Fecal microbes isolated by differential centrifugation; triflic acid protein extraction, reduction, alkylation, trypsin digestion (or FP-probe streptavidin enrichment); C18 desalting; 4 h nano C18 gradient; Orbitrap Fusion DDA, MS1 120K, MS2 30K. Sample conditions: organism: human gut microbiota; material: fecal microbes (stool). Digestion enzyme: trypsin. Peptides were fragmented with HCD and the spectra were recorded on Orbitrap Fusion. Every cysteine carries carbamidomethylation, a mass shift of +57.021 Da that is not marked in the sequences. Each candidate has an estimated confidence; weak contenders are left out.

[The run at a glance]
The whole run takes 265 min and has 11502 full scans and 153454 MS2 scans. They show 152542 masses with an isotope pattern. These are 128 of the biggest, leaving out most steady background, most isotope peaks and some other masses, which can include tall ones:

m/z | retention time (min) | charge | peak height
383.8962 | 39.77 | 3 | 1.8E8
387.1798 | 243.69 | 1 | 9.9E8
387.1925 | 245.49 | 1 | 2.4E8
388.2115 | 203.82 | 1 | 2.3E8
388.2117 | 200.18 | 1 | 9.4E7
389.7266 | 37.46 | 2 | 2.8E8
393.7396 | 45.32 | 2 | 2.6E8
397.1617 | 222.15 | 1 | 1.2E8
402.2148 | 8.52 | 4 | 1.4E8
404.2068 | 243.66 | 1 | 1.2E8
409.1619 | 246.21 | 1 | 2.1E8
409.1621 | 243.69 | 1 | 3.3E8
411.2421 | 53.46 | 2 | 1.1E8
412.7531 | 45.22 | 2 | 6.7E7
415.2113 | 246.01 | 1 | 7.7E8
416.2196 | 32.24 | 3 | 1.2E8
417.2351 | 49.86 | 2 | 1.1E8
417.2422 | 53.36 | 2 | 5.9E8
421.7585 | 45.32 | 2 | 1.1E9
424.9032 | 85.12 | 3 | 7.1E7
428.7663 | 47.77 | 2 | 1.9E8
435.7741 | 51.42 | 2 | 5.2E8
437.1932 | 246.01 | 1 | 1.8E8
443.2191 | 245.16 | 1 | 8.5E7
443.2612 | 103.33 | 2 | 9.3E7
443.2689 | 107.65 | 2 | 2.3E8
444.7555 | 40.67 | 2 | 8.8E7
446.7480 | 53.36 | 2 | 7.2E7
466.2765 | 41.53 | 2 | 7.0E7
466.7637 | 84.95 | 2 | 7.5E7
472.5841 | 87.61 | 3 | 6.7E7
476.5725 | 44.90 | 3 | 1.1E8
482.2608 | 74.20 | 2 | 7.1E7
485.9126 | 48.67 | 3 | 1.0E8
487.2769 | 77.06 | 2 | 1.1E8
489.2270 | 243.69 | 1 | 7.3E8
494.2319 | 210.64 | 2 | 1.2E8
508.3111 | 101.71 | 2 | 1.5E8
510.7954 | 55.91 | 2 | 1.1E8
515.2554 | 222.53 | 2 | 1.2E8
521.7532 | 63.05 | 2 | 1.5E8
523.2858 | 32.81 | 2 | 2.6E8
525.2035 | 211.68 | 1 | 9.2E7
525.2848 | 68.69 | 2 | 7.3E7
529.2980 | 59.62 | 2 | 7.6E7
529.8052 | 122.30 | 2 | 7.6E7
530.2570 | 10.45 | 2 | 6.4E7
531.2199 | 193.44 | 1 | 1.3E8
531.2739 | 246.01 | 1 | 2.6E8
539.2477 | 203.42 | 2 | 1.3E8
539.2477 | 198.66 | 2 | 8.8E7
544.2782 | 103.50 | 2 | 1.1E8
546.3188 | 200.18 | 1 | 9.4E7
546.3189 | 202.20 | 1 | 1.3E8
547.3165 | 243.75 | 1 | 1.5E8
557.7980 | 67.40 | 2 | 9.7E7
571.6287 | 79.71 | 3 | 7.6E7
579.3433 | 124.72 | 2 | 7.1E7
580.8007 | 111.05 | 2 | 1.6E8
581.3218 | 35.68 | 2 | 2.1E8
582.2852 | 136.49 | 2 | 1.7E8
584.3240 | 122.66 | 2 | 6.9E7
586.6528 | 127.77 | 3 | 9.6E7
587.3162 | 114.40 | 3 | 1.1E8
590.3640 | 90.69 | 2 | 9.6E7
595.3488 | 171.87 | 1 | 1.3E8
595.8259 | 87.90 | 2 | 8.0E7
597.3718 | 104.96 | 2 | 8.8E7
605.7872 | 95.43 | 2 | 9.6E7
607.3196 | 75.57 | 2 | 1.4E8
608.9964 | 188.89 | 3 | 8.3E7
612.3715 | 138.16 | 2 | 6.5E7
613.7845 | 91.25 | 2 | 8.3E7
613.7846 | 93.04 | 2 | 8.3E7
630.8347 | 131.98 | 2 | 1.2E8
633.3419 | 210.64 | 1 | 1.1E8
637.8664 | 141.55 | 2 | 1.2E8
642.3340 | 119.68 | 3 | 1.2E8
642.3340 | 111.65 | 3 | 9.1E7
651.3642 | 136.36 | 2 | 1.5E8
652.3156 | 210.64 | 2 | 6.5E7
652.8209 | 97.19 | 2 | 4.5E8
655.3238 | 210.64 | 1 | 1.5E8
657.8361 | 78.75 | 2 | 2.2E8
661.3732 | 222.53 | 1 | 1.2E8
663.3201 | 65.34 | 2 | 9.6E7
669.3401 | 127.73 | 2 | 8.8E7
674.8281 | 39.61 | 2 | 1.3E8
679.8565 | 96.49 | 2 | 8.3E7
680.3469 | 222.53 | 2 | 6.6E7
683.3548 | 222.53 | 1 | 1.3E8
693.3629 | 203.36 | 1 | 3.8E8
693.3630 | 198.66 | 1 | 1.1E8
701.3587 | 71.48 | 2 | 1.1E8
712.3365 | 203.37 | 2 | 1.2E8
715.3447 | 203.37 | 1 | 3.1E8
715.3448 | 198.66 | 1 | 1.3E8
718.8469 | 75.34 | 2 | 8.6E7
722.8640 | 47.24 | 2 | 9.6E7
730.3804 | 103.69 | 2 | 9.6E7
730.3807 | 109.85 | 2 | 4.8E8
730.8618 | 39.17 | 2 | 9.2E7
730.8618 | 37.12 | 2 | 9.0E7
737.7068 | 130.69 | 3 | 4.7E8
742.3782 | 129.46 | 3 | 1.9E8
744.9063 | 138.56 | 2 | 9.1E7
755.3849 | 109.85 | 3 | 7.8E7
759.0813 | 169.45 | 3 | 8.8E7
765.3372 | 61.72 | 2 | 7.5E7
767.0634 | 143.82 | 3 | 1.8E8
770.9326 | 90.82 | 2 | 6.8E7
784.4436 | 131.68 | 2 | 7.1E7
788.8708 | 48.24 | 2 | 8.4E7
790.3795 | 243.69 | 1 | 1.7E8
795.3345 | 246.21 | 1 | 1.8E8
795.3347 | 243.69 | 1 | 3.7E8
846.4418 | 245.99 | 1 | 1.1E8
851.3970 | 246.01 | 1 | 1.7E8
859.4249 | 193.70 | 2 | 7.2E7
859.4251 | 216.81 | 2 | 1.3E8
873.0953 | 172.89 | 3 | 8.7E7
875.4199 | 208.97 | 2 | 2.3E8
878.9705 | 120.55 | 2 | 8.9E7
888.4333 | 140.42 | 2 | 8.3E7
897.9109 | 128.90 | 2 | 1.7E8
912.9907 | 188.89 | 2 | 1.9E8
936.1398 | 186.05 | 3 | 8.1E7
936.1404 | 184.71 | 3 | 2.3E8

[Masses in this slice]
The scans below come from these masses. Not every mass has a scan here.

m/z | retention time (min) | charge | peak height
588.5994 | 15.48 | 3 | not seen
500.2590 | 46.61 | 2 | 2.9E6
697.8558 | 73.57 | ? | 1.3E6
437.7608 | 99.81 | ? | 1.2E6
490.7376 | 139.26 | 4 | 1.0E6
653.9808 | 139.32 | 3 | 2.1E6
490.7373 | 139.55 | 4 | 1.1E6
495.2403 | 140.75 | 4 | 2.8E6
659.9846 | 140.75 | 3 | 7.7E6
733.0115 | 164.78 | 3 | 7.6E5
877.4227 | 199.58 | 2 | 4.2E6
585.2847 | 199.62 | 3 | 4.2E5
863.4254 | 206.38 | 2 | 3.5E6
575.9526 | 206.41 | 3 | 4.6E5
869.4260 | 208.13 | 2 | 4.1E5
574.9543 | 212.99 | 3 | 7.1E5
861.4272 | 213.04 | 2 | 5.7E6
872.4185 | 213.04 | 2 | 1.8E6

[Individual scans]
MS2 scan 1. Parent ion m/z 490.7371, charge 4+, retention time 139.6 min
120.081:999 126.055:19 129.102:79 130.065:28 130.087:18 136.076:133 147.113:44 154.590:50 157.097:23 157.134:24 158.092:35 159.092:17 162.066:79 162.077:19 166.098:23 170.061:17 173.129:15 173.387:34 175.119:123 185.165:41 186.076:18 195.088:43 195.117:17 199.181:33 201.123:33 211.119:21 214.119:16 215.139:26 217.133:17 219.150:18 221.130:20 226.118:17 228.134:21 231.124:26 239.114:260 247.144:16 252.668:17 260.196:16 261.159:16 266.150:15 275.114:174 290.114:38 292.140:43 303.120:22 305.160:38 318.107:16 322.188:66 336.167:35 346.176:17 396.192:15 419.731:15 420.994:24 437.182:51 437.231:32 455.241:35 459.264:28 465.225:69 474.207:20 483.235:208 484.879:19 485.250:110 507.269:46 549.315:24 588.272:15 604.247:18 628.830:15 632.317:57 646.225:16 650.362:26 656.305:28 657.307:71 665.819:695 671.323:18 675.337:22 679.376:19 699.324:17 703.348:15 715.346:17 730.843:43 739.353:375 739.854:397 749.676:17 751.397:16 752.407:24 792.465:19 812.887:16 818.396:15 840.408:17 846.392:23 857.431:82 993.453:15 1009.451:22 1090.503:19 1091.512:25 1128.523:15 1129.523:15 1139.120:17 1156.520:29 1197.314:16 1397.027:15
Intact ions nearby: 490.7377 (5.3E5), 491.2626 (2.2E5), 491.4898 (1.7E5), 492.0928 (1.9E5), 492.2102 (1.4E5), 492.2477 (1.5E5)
Labelled peaks: 175.119 [y(1)], 322.188 [y(2)], 485.250 [y(3)], 632.317 [y(4)], 857.431 [y(6)], 507.269 [y(7)++], 665.819 [y(10)++], 739.353 [y(11)++], 812.887 [y(12)++], 239.114 [b(2)], 336.167 [b(3)], 483.235 [b(4)], 474.207 [b(8)++], 158.092 [y(1)-NH3], 305.160 [y(2)-NH3], 840.408 [y(6)-NH3], 657.307 [y(10)-NH3++], 730.843 [y(11)-NH3++], 465.225 [b(4)-H2O], 656.305 [b(11)-NH3++], 211.119 [a(2)], 455.241 [a(4)], 226.118 [internal PQ], 318.107 [internal D(-18.01)GY], 346.176 [internal TPF], 120.081 [F immonium], 136.076 [Y immonium], 739.854 [y(11)++ isotope]
Potential peptides:
1) HTPFFD(-18.01)GYRPQFYFR [85%]

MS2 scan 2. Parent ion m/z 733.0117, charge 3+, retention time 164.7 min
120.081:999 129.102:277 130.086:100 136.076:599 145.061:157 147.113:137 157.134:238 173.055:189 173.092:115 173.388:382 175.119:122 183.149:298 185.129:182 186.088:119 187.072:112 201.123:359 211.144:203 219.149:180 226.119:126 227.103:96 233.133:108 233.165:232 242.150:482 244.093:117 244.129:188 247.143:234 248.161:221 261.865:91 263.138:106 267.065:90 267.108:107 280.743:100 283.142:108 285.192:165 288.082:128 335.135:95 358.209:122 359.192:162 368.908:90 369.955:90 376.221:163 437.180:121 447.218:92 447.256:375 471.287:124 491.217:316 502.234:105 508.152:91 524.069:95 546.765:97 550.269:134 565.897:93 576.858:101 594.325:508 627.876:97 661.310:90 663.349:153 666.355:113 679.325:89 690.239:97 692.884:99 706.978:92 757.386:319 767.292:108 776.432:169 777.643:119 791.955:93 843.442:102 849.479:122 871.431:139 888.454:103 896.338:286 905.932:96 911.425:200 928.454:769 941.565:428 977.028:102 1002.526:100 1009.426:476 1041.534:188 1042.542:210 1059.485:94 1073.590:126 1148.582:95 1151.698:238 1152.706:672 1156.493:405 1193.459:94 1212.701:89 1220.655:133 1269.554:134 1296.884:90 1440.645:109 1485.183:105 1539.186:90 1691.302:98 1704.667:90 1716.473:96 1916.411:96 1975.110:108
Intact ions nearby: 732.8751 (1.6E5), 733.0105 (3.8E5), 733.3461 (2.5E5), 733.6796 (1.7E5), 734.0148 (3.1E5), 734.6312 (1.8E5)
Labelled peaks: 147.113 [y(1)], 248.161 [y(2)], 376.221 [y(3)], 447.256 [y(4)], 594.325 [y(5)], 757.386 [y(6)], 871.431 [y(7)], 928.454 [y(8)], 1041.534 [y(9)], 173.055 [b(2)], 288.082 [b(3)], 767.292 [b(7)], 896.338 [b(8)], 1009.426 [b(9)], 1156.493 [b(10)], 1440.645 [b(13)], 129.102 [y(1)-H2O], 130.086 [y(1)-NH3], 358.209 [y(3)-H2O], 359.192 [y(3)-NH3], 145.061 [a(2)], 335.135 [internal GNY], 120.081 [F immonium], 136.076 [Y immonium], 1042.542 [y(9) isotope]
Potential peptides:
1) DGDQDVHELFLGNYFAQTK [99%]

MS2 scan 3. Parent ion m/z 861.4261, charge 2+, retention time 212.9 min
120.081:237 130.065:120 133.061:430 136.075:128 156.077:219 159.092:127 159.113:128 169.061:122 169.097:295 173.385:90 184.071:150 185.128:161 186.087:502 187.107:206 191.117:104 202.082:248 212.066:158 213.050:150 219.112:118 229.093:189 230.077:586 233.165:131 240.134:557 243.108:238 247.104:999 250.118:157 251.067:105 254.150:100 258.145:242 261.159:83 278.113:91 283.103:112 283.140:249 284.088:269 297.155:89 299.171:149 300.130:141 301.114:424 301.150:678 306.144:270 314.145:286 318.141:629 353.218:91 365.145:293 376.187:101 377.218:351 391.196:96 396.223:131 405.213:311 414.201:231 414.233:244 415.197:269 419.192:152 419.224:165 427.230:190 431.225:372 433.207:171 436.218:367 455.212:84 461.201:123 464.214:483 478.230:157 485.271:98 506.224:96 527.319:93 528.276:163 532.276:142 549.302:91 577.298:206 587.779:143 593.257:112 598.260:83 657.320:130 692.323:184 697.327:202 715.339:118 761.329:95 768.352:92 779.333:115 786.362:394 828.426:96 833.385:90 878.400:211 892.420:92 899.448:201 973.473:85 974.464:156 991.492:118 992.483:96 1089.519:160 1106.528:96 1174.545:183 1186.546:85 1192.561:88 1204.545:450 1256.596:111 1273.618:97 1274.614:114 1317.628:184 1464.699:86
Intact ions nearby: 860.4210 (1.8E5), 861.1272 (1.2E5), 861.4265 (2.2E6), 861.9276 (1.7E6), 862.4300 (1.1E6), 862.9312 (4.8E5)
Labelled peaks: 133.061 [y(1)], 247.104 [y(2)], 318.141 [y(3)], 431.225 [y(4)], 187.107 [b(2)], 301.150 [b(3)], 464.214 [b(4)], 577.298 [b(5)], 692.323 [b(6)], 878.400 [b(7)], 991.492 [b(8)], 1192.561 [b(10)], 229.093 [y(2)-H2O], 230.077 [y(2)-NH3], 300.130 [y(3)-H2O], 301.114 [y(3)-NH3], 414.201 [y(4)-NH3], 169.097 [b(2)-H2O], 283.140 [b(3)-H2O], 973.473 [b(8)-H2O], 974.464 [b(8)-NH3], 1174.545 [b(10)-H2O], 1273.618 [b(11)-H2O], 1274.614 [b(11)-NH3], 159.113 [a(2)], 436.218 [a(4)], 549.302 [a(5)], 299.171 [internal IAN], 365.145 [internal SNY], 391.196 [internal NYI], 414.233 [internal INSV], 415.197 [internal IDW], 478.230 [internal SNYI], 506.224 [internal NYID], 136.075 [Y immonium], 159.092 [W immonium]
Potential peptides:
1) VSNYIDWINSVIANN [99%]

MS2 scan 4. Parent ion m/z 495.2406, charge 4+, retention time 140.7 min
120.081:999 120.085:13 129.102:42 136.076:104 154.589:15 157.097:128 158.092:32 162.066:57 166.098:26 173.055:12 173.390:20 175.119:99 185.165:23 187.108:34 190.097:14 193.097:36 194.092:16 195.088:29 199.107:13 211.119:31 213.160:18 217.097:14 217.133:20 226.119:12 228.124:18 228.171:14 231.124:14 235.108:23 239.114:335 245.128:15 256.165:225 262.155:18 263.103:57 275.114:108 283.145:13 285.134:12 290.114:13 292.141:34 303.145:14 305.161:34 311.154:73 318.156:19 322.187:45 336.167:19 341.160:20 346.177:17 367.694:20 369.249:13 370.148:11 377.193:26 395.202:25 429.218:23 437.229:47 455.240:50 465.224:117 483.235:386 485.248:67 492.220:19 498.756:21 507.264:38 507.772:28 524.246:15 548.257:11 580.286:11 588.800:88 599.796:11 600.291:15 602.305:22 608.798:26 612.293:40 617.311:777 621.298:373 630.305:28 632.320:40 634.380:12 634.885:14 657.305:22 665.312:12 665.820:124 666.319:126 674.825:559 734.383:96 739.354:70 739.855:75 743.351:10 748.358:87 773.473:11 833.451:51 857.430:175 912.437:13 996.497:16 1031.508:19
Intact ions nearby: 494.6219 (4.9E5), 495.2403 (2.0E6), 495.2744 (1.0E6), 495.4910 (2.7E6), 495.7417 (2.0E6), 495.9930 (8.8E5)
Relative to scan 1, this peptide measures about 18.01 Da heavier. The peaks in common include that scan's b(3), b(4), y(1), y(2), y(3), y(4), y(6) and y(7)++. Shifted by that mass, divided by the ion's charge: that scan's y(10)++ to 674.825, y(11)++ to 748.358.
Labelled peaks: 175.119 [y(1)], 322.187 [y(2)], 485.248 [y(3)], 632.320 [y(4)], 857.430 [y(6)], 429.218 [y(6)++], 507.264 [y(7)++], 588.800 [y(8)++], 617.311 [y(9)++], 674.825 [y(10)++], 748.358 [y(11)++], 239.114 [b(2)], 336.167 [b(3)], 483.235 [b(4)], 630.305 [b(5)], 158.092 [y(1)-NH3], 305.161 [y(2)-NH3], 743.351 [y(5)-NH3], 996.497 [y(7)-NH3], 498.756 [y(7)-NH3++], 580.286 [y(8)-NH3++], 608.798 [y(9)-NH3++], 665.820 [y(10)-H2O++], 739.354 [y(11)-H2O++], 912.437 [y(14)-NH3++], 318.156 [b(3)-H2O], 465.224 [b(4)-H2O], 612.293 [b(5)-H2O], 211.119 [a(2)], 455.240 [a(4)], 602.305 [a(5)], 173.055 [internal DG], 199.107 [internal TP], 217.133 [internal PF-CO], 226.119 [internal PQ], 235.108 [internal FD-CO], 245.128 [internal PF], 263.103 [internal FD], 346.177 [internal TPF], 377.193 [internal GYR], 492.220 [internal DGYR], 120.081 [F immonium], 136.076 [Y immonium], 666.319 [y(10)-H2O++ isotope], 739.855 [y(11)-H2O++ isotope]
Potential peptides:
1) HTPFFDGYRPQFYFR [99%]

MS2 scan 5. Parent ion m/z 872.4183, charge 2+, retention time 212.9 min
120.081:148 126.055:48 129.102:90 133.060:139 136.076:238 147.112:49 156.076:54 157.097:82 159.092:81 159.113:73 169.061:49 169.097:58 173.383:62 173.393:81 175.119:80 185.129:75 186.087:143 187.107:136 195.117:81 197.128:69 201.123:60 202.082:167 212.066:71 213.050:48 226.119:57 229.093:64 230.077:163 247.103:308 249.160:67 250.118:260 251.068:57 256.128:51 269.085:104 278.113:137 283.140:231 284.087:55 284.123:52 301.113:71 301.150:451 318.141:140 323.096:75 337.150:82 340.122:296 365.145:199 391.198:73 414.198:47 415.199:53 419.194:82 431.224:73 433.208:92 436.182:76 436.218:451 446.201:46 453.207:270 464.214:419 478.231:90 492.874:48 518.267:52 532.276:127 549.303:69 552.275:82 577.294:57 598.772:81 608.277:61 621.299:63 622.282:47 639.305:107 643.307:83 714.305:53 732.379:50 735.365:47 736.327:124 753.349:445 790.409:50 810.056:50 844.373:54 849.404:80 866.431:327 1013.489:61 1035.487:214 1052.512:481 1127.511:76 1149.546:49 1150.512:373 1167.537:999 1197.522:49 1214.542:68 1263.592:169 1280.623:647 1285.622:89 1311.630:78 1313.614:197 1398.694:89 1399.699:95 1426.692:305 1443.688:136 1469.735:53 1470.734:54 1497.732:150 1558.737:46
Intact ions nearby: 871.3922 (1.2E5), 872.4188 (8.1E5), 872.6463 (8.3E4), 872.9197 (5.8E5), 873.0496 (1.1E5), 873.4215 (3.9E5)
Labelled peaks: none
Potential peptides: unknown

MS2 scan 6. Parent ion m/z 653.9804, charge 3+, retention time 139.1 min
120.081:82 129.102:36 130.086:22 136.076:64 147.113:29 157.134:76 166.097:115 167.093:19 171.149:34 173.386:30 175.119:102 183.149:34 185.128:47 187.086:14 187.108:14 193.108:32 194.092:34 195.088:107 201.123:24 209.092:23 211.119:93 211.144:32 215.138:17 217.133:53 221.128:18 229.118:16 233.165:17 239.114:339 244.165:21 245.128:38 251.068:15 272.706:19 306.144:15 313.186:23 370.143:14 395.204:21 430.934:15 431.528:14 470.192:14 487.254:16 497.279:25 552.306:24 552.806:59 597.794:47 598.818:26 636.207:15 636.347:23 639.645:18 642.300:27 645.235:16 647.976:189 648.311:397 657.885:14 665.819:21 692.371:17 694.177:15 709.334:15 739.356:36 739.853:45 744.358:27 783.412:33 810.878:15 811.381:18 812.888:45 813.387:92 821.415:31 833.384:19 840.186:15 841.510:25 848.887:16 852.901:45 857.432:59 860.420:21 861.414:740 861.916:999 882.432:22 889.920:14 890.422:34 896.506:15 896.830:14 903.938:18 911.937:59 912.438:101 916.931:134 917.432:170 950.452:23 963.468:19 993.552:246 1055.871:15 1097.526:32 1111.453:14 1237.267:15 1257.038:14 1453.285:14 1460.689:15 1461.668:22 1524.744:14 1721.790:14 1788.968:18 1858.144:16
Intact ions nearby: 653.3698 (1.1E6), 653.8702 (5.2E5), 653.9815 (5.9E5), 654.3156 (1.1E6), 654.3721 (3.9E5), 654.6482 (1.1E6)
Same neutral mass as scan 1, in a different charge state and at about the same time. Recurring here: that scan's b(2), y(1), y(6), y(10)++, y(11)++ and y(12)++.
Labelled peaks: 175.119 [y(1)], 857.432 [y(6)], 665.819 [y(10)++], 739.356 [y(11)++], 812.888 [y(12)++], 861.414 [y(13)++], 911.937 [y(14)++], 239.114 [b(2)], 852.901 [y(13)-NH3++], 810.878 [b(13)-H2O++], 211.119 [a(2)], 647.976 [p-H2O+++], 648.311 [p-NH3+++], 120.081 [F immonium], 136.076 [Y immonium], 739.853 [y(11)++ isotope], 811.381 [b(13)-H2O++ isotope], 861.916 [y(13)++ isotope], 912.438 [y(14)++ isotope]
Potential peptides:
1) HTPFFD(-18.01)GYRPQFYFR [85%]

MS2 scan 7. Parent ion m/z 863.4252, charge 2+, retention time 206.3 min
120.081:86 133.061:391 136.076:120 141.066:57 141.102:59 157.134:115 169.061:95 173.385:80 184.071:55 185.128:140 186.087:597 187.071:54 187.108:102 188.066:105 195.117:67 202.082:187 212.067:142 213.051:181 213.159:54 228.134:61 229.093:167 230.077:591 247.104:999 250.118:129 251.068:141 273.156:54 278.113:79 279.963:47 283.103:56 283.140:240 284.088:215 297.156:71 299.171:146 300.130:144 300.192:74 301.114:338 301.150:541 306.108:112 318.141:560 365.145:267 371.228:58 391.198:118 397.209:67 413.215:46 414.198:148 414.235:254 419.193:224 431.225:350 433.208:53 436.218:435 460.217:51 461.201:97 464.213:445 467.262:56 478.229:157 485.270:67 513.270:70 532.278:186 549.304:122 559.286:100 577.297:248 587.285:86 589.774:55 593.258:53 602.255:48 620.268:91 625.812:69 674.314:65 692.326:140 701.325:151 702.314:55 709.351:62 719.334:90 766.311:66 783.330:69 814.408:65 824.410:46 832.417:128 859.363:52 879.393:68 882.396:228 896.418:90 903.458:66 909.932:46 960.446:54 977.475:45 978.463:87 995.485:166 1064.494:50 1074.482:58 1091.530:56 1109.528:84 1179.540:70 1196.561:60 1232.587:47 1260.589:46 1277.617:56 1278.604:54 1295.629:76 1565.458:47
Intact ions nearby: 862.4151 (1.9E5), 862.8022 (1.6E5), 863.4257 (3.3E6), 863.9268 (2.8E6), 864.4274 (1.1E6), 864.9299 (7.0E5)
Relative to scan 3, this peptide measures about 4.00 Da heavier. The peaks in common include that scan's b(3), b(4), b(5), b(6), y(1), y(2), y(3) and y(4). Moved by the same mass: that scan's b(7) to 882.396, b(8) to 995.485, b(10) to 1196.561.
Labelled peaks: 133.061 [y(1)], 247.104 [y(2)], 318.141 [y(3)], 431.225 [y(4)], 187.108 [b(2)], 301.150 [b(3)], 464.213 [b(4)], 577.297 [b(5)], 692.326 [b(6)], 882.396 [b(7)], 995.485 [b(8)], 1109.528 [b(9)], 1196.561 [b(10)], 1295.629 [b(11)], 229.093 [y(2)-H2O], 230.077 [y(2)-NH3], 300.130 [y(3)-H2O], 301.114 [y(3)-NH3], 413.215 [y(4)-H2O], 414.198 [y(4)-NH3], 513.270 [y(5)-NH3], 283.140 [b(3)-H2O], 559.286 [b(5)-H2O], 674.314 [b(6)-H2O], 977.475 [b(8)-H2O], 978.463 [b(8)-NH3], 1179.540 [b(10)-NH3], 1277.617 [b(11)-H2O], 1278.604 [b(11)-NH3], 273.156 [a(3)], 436.218 [a(4)], 549.304 [a(5)], 157.134 [internal IA-CO], 184.071 [internal SN-H2O], 185.128 [internal IA], 186.087 [internal AN], 202.082 [internal SN], 213.159 [internal VI], 228.134 [internal IN], 250.118 [internal NY-CO], 278.113 [internal NY], 299.171 [internal IAN], 300.192 [internal SVI], 306.108 [internal DW(+3.99)], 365.145 [internal SNY], 371.228 [internal SVIA], 391.198 [internal NYI], 414.235 [internal INSV], 419.193 [internal IDW(+3.99)], 478.229 [internal SNYI], 532.278 [internal IDW(+3.99)I], 136.076 [Y immonium]
Potential peptides:
1) VSNYIDW(+3.99)INSVIANN [90%]

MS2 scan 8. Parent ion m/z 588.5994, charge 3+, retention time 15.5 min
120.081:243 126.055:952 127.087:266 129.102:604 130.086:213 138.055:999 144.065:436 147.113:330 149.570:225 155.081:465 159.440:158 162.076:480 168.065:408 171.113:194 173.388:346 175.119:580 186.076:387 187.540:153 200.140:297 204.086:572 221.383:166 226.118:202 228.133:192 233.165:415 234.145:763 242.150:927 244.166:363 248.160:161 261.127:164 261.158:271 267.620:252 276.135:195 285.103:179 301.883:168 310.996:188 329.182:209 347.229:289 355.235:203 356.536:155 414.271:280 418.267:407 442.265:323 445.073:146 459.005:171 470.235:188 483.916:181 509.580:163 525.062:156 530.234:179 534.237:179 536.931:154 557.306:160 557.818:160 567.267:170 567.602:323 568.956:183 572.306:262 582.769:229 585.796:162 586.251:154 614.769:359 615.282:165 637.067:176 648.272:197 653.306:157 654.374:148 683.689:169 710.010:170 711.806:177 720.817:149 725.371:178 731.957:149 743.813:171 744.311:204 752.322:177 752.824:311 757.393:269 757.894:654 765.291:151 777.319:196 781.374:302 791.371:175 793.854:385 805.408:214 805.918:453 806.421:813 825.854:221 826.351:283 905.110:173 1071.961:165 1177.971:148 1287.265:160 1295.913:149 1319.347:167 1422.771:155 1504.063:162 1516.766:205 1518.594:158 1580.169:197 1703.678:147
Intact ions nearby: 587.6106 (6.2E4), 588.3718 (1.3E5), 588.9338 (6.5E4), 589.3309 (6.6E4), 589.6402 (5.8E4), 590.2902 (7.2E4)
Labelled peaks: 175.119 [y(1)], 534.237 [y(4)], 267.620 [y(4)++], 648.272 [y(5)], 777.319 [y(6)], 614.769 [y(10)++], 752.322 [y(12)++], 825.854 [y(13)++], 261.158 [b(2)], 470.235 [y(4)-CH4SO], 582.769 [y(10)-CH4SO++], 743.813 [y(12)-NH3++], 793.854 [y(13)-CH4SO++], 233.165 [a(2)], 567.267 [p-CH4SO+++], 120.081 [F immonium], 567.602 [p-CH4SO+++ isotope], 744.311 [y(12)-NH3++ isotope], 752.824 [y(12)++ isotope], 826.351 [y(13)++ isotope]
Potential peptides:
1) IFQM(+15.99)HADKENPM(+15.99)DR [80%]

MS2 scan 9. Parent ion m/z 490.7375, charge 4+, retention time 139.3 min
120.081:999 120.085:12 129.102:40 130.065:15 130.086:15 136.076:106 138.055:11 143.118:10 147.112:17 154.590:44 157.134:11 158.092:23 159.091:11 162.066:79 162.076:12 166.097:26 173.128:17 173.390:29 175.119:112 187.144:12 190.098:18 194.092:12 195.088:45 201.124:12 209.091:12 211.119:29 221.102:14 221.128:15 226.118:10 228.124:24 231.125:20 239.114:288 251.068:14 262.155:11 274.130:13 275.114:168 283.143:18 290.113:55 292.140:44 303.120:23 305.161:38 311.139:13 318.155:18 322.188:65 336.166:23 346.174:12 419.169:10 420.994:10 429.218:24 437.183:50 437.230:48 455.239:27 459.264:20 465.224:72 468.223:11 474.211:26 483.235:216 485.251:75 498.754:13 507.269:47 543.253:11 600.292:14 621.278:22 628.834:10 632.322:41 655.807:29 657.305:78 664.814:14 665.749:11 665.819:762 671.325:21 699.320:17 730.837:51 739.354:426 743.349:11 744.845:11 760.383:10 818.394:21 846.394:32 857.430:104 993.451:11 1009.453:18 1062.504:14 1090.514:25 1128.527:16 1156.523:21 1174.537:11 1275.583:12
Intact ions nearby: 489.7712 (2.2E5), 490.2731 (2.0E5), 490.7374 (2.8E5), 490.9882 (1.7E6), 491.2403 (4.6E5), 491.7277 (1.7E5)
The same neutral mass as scan 6, in a different charge state and at about the same time. The peaks in common include scan 6's b(2), y(1), y(6), y(10)++ and y(11)++.
Labelled peaks: 175.119 [y(1)], 322.188 [y(2)], 485.251 [y(3)], 632.322 [y(4)], 760.383 [y(5)], 857.430 [y(6)], 429.218 [y(6)++], 507.269 [y(7)++], 665.819 [y(10)++], 739.354 [y(11)++], 239.114 [b(2)], 336.166 [b(3)], 483.235 [b(4)], 474.211 [b(8)++], 664.814 [b(11)++], 158.092 [y(1)-NH3], 305.161 [y(2)-NH3], 468.223 [y(3)-NH3], 743.349 [y(5)-NH3], 498.754 [y(7)-NH3++], 657.305 [y(10)-NH3++], 730.837 [y(11)-NH3++], 221.102 [b(2)-H2O], 318.155 [b(3)-H2O], 465.224 [b(4)-H2O], 543.253 [b(9)-H2O++], 655.807 [b(11)-H2O++], 211.119 [a(2)], 455.239 [a(4)], 226.118 [internal PQ], 283.143 [internal FY-CO], 311.139 [internal FY], 346.174 [internal TPF], 120.081 [F immonium], 136.076 [Y immonium]
Potential peptides:
1) HTPFFD(-18.01)GYRPQFYFR [85%]

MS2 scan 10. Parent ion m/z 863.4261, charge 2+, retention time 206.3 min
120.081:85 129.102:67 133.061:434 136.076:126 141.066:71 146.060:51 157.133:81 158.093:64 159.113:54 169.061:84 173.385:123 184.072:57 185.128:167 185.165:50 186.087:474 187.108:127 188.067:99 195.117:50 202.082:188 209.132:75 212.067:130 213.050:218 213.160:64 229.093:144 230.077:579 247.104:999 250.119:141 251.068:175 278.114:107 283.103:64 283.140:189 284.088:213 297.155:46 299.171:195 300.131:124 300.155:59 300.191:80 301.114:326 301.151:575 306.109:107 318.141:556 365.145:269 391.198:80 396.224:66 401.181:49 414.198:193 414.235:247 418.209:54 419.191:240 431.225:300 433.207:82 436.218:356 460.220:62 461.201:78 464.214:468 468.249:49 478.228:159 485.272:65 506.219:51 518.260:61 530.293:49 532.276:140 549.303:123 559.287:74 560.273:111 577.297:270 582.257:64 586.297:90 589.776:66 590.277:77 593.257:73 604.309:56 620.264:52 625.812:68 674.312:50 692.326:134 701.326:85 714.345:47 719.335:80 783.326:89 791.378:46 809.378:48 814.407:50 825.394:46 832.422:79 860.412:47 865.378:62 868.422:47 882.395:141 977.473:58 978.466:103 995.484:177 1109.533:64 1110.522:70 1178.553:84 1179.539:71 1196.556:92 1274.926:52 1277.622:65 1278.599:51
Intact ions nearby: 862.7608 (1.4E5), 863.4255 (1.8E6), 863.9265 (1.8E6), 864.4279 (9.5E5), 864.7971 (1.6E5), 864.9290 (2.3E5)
Same precursor as scan 7 and at about the same time. Recurring here: that scan's b(7), b(8), b(9), b(10), y(1), y(2), y(3) and y(4).
Labelled peaks: 133.061 [y(1)], 247.104 [y(2)], 318.141 [y(3)], 431.225 [y(4)], 530.293 [y(5)], 187.108 [b(2)], 301.151 [b(3)], 464.214 [b(4)], 577.297 [b(5)], 692.326 [b(6)], 882.395 [b(7)], 995.484 [b(8)], 1109.533 [b(9)], 1196.556 [b(10)], 229.093 [y(2)-H2O], 230.077 [y(2)-NH3], 300.131 [y(3)-H2O], 301.114 [y(3)-NH3], 414.198 [y(4)-NH3], 714.345 [y(7)-NH3], 283.140 [b(3)-H2O], 559.287 [b(5)-H2O], 560.273 [b(5)-NH3], 674.312 [b(6)-H2O], 865.378 [b(7)-NH3], 977.473 [b(8)-H2O], 1178.553 [b(10)-H2O], 1179.539 [b(10)-NH3], 1277.622 [b(11)-H2O], 1278.599 [b(11)-NH3], 159.113 [a(2)], 436.218 [a(4)], 549.303 [a(5)], 157.133 [internal IA-CO], 158.093 [internal AN-CO], 184.072 [internal SN-H2O], 185.128 [internal IA], 185.165 [internal VI-CO], 186.087 [internal AN], 202.082 [internal SN], 213.160 [internal VI], 250.119 [internal NY-CO], 278.114 [internal NY], 299.171 [internal IAN], 300.191 [internal SVI], 306.109 [internal DW(+3.99)], 365.145 [internal SNY], 391.198 [internal NYI], 414.235 [internal INSV], 418.209 [internal W(+3.99)IN], 419.191 [internal IDW(+3.99)], 478.228 [internal SNYI], 532.276 [internal IDW(+3.99)I], 582.257 [internal YIDW(+3.99)], 136.076 [Y immonium]
Potential peptides:
1) VSNYIDW(+3.99)INSVIANN [90%]

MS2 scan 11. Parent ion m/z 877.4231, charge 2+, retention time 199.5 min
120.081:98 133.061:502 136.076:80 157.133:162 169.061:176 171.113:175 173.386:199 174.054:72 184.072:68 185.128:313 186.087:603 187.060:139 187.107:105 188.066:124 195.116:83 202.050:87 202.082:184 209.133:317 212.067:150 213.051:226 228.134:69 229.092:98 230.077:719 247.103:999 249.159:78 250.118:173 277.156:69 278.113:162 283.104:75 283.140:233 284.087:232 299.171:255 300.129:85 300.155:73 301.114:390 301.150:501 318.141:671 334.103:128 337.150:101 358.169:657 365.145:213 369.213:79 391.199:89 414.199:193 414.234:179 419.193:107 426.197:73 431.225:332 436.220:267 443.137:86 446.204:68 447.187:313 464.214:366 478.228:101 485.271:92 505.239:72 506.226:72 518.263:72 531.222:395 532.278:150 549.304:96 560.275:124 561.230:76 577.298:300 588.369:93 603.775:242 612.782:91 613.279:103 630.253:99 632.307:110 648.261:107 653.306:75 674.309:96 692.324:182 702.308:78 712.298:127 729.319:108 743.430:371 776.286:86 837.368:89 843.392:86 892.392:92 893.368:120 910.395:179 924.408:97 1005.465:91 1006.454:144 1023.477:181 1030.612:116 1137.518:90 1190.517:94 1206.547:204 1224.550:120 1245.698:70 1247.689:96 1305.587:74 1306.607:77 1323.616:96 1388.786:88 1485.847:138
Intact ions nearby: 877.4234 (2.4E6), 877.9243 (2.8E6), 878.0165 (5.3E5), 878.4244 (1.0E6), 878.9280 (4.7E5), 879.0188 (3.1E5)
Against scan 3, the neutral mass is about 31.99 Da heavier. Shared peaks include that scan's b(3), b(4), b(5), b(6), y(1), y(2), y(3) and y(4). Moved by the same mass: scan 3's b(7) to 910.395, b(8) to 1023.477, b(10) to 1224.550.
Labelled peaks: 133.061 [y(1)], 247.103 [y(2)], 318.141 [y(3)], 431.225 [y(4)], 187.107 [b(2)], 301.150 [b(3)], 464.214 [b(4)], 577.298 [b(5)], 692.324 [b(6)], 910.395 [b(7)], 1023.477 [b(8)], 1137.518 [b(9)], 1224.550 [b(10)], 1323.616 [b(11)], 229.092 [y(2)-H2O], 230.077 [y(2)-NH3], 300.129 [y(3)-H2O], 301.114 [y(3)-NH3], 414.199 [y(4)-NH3], 283.140 [b(3)-H2O], 446.204 [b(4)-H2O], 447.187 [b(4)-NH3], 560.275 [b(5)-NH3], 674.309 [b(6)-H2O], 893.368 [b(7)-NH3], 1005.465 [b(8)-H2O], 1006.454 [b(8)-NH3], 1206.547 [b(10)-H2O], 436.220 [a(4)], 549.304 [a(5)], 157.133 [internal IA-CO], 184.072 [internal SN-H2O], 185.128 [internal IA], 186.087 [internal AN], 202.082 [internal SN], 228.134 [internal IN], 249.159 [internal YI-CO], 250.118 [internal NY-CO], 277.156 [internal YI], 278.113 [internal NY], 299.171 [internal IAN], 334.103 [internal DW(+31.99)], 365.145 [internal SNY], 391.199 [internal NYI], 414.234 [internal INSV], 478.228 [internal SNYI], 506.226 [internal NYID], 561.230 [internal DW(+31.99)IN], 136.076 [Y immonium]
Potential peptides:
1) VSNYIDW(+31.99)INSVIANN [90%]

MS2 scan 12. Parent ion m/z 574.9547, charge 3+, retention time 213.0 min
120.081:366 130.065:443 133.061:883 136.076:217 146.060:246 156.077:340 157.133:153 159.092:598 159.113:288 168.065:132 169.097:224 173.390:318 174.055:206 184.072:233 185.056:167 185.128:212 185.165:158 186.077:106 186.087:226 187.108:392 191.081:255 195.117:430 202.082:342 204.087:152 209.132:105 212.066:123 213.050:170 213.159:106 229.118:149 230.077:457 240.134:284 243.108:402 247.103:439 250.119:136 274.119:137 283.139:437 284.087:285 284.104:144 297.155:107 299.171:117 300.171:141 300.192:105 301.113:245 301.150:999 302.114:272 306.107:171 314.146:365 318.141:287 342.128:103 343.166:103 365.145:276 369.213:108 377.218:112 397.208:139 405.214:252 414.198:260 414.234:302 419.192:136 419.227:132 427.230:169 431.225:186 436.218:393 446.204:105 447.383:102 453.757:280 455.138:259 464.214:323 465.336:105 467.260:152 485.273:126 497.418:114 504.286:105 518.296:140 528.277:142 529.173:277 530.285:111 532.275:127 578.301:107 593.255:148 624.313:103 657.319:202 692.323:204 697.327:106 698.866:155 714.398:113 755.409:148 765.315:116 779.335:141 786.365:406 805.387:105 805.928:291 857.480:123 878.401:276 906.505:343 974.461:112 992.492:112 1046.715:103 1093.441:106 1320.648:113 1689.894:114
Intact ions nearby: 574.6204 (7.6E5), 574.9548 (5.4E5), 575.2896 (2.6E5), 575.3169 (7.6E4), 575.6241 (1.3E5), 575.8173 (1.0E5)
Labelled peaks: 133.061 [y(1)], 247.103 [y(2)], 318.141 [y(3)], 431.225 [y(4)], 187.108 [b(2)], 301.150 [b(3)], 464.214 [b(4)], 692.323 [b(6)], 878.401 [b(7)], 230.077 [y(2)-NH3], 301.113 [y(3)-NH3], 414.198 [y(4)-NH3], 169.097 [b(2)-H2O], 283.139 [b(3)-H2O], 446.204 [b(4)-H2O], 974.461 [b(8)-NH3], 159.113 [a(2)], 436.218 [a(4)], 299.171 [internal IAN], 300.192 [internal SVI], 365.145 [internal SNY], 414.234 [internal INSV], 528.277 [internal IDWI], 136.076 [Y immonium], 159.092 [W immonium]
Potential peptides:
1) VSNYIDWINSVIANN as its M+1 isotope [99%]

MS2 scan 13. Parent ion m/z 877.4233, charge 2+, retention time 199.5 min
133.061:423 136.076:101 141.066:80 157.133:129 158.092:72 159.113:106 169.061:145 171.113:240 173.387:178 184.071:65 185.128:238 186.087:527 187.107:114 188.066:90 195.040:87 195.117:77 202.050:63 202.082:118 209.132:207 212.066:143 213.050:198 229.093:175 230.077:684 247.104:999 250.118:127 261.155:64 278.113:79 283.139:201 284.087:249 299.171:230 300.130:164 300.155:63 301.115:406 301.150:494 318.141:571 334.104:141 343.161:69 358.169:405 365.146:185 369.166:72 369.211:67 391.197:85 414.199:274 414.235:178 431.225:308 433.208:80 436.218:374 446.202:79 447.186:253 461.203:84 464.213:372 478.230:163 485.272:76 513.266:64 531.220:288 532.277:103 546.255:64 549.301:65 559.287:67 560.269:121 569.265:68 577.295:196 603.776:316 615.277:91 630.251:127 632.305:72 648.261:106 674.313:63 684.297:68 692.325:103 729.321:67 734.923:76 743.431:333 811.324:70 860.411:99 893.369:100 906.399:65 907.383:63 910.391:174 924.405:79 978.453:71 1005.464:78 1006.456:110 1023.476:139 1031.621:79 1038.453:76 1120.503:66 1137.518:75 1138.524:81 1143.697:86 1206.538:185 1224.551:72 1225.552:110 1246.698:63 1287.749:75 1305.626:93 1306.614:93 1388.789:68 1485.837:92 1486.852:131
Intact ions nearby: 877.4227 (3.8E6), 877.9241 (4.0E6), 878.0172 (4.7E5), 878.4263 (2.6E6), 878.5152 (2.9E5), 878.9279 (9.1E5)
Same precursor as scan 11 and at about the same time. Recurring here: scan 11's b(7), b(8), b(9), b(10), y(1), y(2), y(3) and y(4).
Labelled peaks: 133.061 [y(1)], 247.104 [y(2)], 318.141 [y(3)], 431.225 [y(4)], 187.107 [b(2)], 301.150 [b(3)], 464.213 [b(4)], 577.295 [b(5)], 692.325 [b(6)], 910.391 [b(7)], 1023.476 [b(8)], 1137.518 [b(9)], 1224.551 [b(10)], 229.093 [y(2)-H2O], 230.077 [y(2)-NH3], 300.130 [y(3)-H2O], 301.115 [y(3)-NH3], 414.199 [y(4)-NH3], 513.266 [y(5)-NH3], 283.139 [b(3)-H2O], 446.202 [b(4)-H2O], 447.186 [b(4)-NH3], 559.287 [b(5)-H2O], 560.269 [b(5)-NH3], 674.313 [b(6)-H2O], 893.369 [b(7)-NH3], 1005.464 [b(8)-H2O], 1006.456 [b(8)-NH3], 1120.503 [b(9)-NH3], 1206.538 [b(10)-H2O], 159.113 [a(2)], 436.218 [a(4)], 549.301 [a(5)], 157.133 [internal IA-CO], 158.092 [internal AN-CO], 184.071 [internal SN-H2O], 185.128 [internal IA], 186.087 [internal AN], 202.082 [internal SN], 250.118 [internal NY-CO], 278.113 [internal NY], 299.171 [internal IAN], 334.104 [internal DW(+31.99)], 365.146 [internal SNY], 391.197 [internal NYI], 414.235 [internal INSV], 478.230 [internal SNYI], 136.076 [Y immonium], 1138.524 [b(9) isotope]
Potential peptides:
1) VSNYIDW(+31.99)INSVIANN [90%]

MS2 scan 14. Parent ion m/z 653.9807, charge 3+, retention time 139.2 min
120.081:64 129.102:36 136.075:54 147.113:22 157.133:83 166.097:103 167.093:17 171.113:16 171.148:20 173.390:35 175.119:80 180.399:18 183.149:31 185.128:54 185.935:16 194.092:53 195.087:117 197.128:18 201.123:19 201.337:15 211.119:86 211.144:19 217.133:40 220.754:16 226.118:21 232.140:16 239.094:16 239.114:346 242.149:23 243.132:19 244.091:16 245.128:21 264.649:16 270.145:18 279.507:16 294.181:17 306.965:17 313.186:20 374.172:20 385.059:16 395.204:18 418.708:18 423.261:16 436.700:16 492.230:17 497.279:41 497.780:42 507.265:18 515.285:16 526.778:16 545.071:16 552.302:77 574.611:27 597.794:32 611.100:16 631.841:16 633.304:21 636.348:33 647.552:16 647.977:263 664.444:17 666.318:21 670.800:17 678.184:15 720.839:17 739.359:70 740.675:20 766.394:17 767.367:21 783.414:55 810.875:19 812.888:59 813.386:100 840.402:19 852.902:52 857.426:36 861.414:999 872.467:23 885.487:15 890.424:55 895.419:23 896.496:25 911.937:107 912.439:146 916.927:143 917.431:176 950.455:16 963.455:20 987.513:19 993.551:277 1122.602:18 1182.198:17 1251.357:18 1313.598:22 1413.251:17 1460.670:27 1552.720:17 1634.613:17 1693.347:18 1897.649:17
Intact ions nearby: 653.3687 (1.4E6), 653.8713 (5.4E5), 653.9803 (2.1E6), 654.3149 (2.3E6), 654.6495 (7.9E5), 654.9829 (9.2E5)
Same neutral mass as scan 9, in a different charge state and at about the same time. Recurring here: scan 9's b(2), y(1), y(6), y(7)++ and y(11)++.
Labelled peaks: 175.119 [y(1)], 857.426 [y(6)], 507.265 [y(7)++], 739.359 [y(11)++], 812.888 [y(12)++], 861.414 [y(13)++], 574.611 [y(13)+++], 911.937 [y(14)++], 239.114 [b(2)], 840.402 [y(6)-NH3], 1313.598 [y(10)-NH3], 1460.670 [y(11)-NH3], 852.902 [y(13)-NH3++], 810.875 [b(13)-H2O++], 211.119 [a(2)], 647.977 [p-H2O+++], 217.133 [internal PF-CO], 226.118 [internal PQ], 245.128 [internal PF], 120.081 [F immonium], 136.075 [Y immonium], 813.386 [y(12)++ isotope], 912.439 [y(14)++ isotope]
Potential peptides:
1) HTPFFD(-18.01)GYRPQFYFR [85%]

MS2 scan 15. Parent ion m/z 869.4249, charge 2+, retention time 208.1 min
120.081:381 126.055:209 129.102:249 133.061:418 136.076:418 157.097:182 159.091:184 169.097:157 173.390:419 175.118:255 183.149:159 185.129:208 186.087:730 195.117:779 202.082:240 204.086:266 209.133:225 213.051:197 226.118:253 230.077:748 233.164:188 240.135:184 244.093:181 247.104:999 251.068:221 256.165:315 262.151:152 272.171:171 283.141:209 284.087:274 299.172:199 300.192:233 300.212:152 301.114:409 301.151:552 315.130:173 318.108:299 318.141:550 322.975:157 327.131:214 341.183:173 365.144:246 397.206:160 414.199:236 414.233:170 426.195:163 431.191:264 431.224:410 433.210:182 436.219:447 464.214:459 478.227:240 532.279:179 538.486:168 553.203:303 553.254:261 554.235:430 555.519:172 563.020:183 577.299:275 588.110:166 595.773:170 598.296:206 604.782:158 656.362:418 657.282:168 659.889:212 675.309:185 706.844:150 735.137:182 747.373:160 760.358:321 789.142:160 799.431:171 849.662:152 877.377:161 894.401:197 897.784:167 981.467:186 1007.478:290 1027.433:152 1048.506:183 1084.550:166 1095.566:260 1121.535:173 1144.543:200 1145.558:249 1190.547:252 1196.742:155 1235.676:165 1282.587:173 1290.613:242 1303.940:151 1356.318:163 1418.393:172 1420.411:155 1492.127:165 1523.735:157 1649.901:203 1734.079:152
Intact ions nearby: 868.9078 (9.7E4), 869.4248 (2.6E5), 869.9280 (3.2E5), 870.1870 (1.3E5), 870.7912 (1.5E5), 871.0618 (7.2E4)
Compared with scan 3, the neutral mass is about 16.00 Da heavier. Recurring here: scan 3's b(3), b(4), b(5), y(1), y(2), y(3) and y(4). Moved by the same mass: scan 3's b(7) to 894.401, b(8) to 1007.478.
Labelled peaks: 133.061 [y(1)], 247.104 [y(2)], 318.141 [y(3)], 431.224 [y(4)], 301.151 [b(3)], 464.214 [b(4)], 577.299 [b(5)], 894.401 [b(7)], 1007.478 [b(8)], 1121.535 [b(9)], 230.077 [y(2)-NH3], 301.114 [y(3)-NH3], 414.199 [y(4)-NH3], 169.097 [b(2)-H2O], 283.141 [b(3)-H2O], 877.377 [b(7)-NH3], 1190.547 [b(10)-H2O], 436.219 [a(4)], 299.172 [internal IAN], 300.192 [internal SVI], 365.144 [internal SNY], 414.233 [internal INSV], 431.191 [internal IDW(+15.99)], 478.227 [internal SNYI], 136.076 [Y immonium], 159.091 [W immonium]
Potential peptides:
1) VSNYIDW(+15.99)INSVIANN [75%]

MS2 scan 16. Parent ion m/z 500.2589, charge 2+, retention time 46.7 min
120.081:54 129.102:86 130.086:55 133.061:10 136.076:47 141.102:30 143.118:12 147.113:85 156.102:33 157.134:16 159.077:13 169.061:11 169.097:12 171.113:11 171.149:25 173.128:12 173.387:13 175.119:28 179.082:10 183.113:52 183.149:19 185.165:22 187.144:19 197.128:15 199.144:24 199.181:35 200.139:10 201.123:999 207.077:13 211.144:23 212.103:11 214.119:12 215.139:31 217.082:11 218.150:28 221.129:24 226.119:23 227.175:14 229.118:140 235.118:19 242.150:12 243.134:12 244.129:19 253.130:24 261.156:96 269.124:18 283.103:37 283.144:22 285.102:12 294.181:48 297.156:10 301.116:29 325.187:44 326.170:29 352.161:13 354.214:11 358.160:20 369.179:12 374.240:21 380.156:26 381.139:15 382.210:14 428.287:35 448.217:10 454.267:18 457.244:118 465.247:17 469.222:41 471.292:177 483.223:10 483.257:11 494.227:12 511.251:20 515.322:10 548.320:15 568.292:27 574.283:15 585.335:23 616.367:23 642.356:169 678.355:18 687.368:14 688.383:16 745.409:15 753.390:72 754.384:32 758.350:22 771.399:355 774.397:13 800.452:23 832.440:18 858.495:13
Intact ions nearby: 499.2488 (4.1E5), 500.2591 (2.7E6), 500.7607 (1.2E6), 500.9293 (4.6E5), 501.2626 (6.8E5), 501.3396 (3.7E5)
Labelled peaks: 147.113 [y(1)], 261.156 [y(2)], 374.240 [y(3)], 471.292 [y(4)], 585.335 [y(5)], 642.356 [y(6)], 771.399 [y(7)], 229.118 [b(2)], 358.160 [b(3)], 129.102 [y(1)-H2O], 130.086 [y(1)-NH3], 244.129 [y(2)-NH3], 454.267 [y(4)-NH3], 753.390 [y(7)-H2O], 201.123 [a(2)], 183.149 [internal PL-CO], 211.144 [internal PL], 212.103 [internal NP], 215.139 [internal IE-CO], 243.134 [internal IE], 269.124 [internal GNP], 283.103 [internal EGN-H2O], 301.116 [internal EGN], 325.187 [internal NPL], 382.210 [internal GNPL]
Potential peptides:
1) DIEGNPLNK [99%]

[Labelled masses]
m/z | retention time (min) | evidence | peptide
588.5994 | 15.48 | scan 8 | IFQM(+15.99)HADKENPM(+15.99)DR (uncertain)
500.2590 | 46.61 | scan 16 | DIEGNPLNK
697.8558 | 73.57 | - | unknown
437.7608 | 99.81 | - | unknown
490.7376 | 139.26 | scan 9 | HTPFFD(-18.01)GYRPQFYFR
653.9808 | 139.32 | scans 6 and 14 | HTPFFD(-18.01)GYRPQFYFR
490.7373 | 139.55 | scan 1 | HTPFFD(-18.01)GYRPQFYFR
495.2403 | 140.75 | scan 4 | HTPFFDGYRPQFYFR
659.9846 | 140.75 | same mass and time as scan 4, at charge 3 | HTPFFDGYRPQFYFR
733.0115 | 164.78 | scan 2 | DGDQDVHELFLGNYFAQTK
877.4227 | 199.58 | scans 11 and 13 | VSNYIDW(+31.99)INSVIANN
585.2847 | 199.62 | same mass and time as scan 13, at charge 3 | VSNYIDW(+31.99)INSVIANN
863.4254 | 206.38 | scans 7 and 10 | VSNYIDW(+3.99)INSVIANN
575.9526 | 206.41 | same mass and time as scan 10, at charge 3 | VSNYIDW(+3.99)INSVIANN
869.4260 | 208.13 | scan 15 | VSNYIDW(+15.99)INSVIANN (uncertain)
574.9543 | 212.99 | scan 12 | VSNYIDWINSVIANN as its M+1 isotope
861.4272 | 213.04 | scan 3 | VSNYIDWINSVIANN
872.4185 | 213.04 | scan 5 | unknown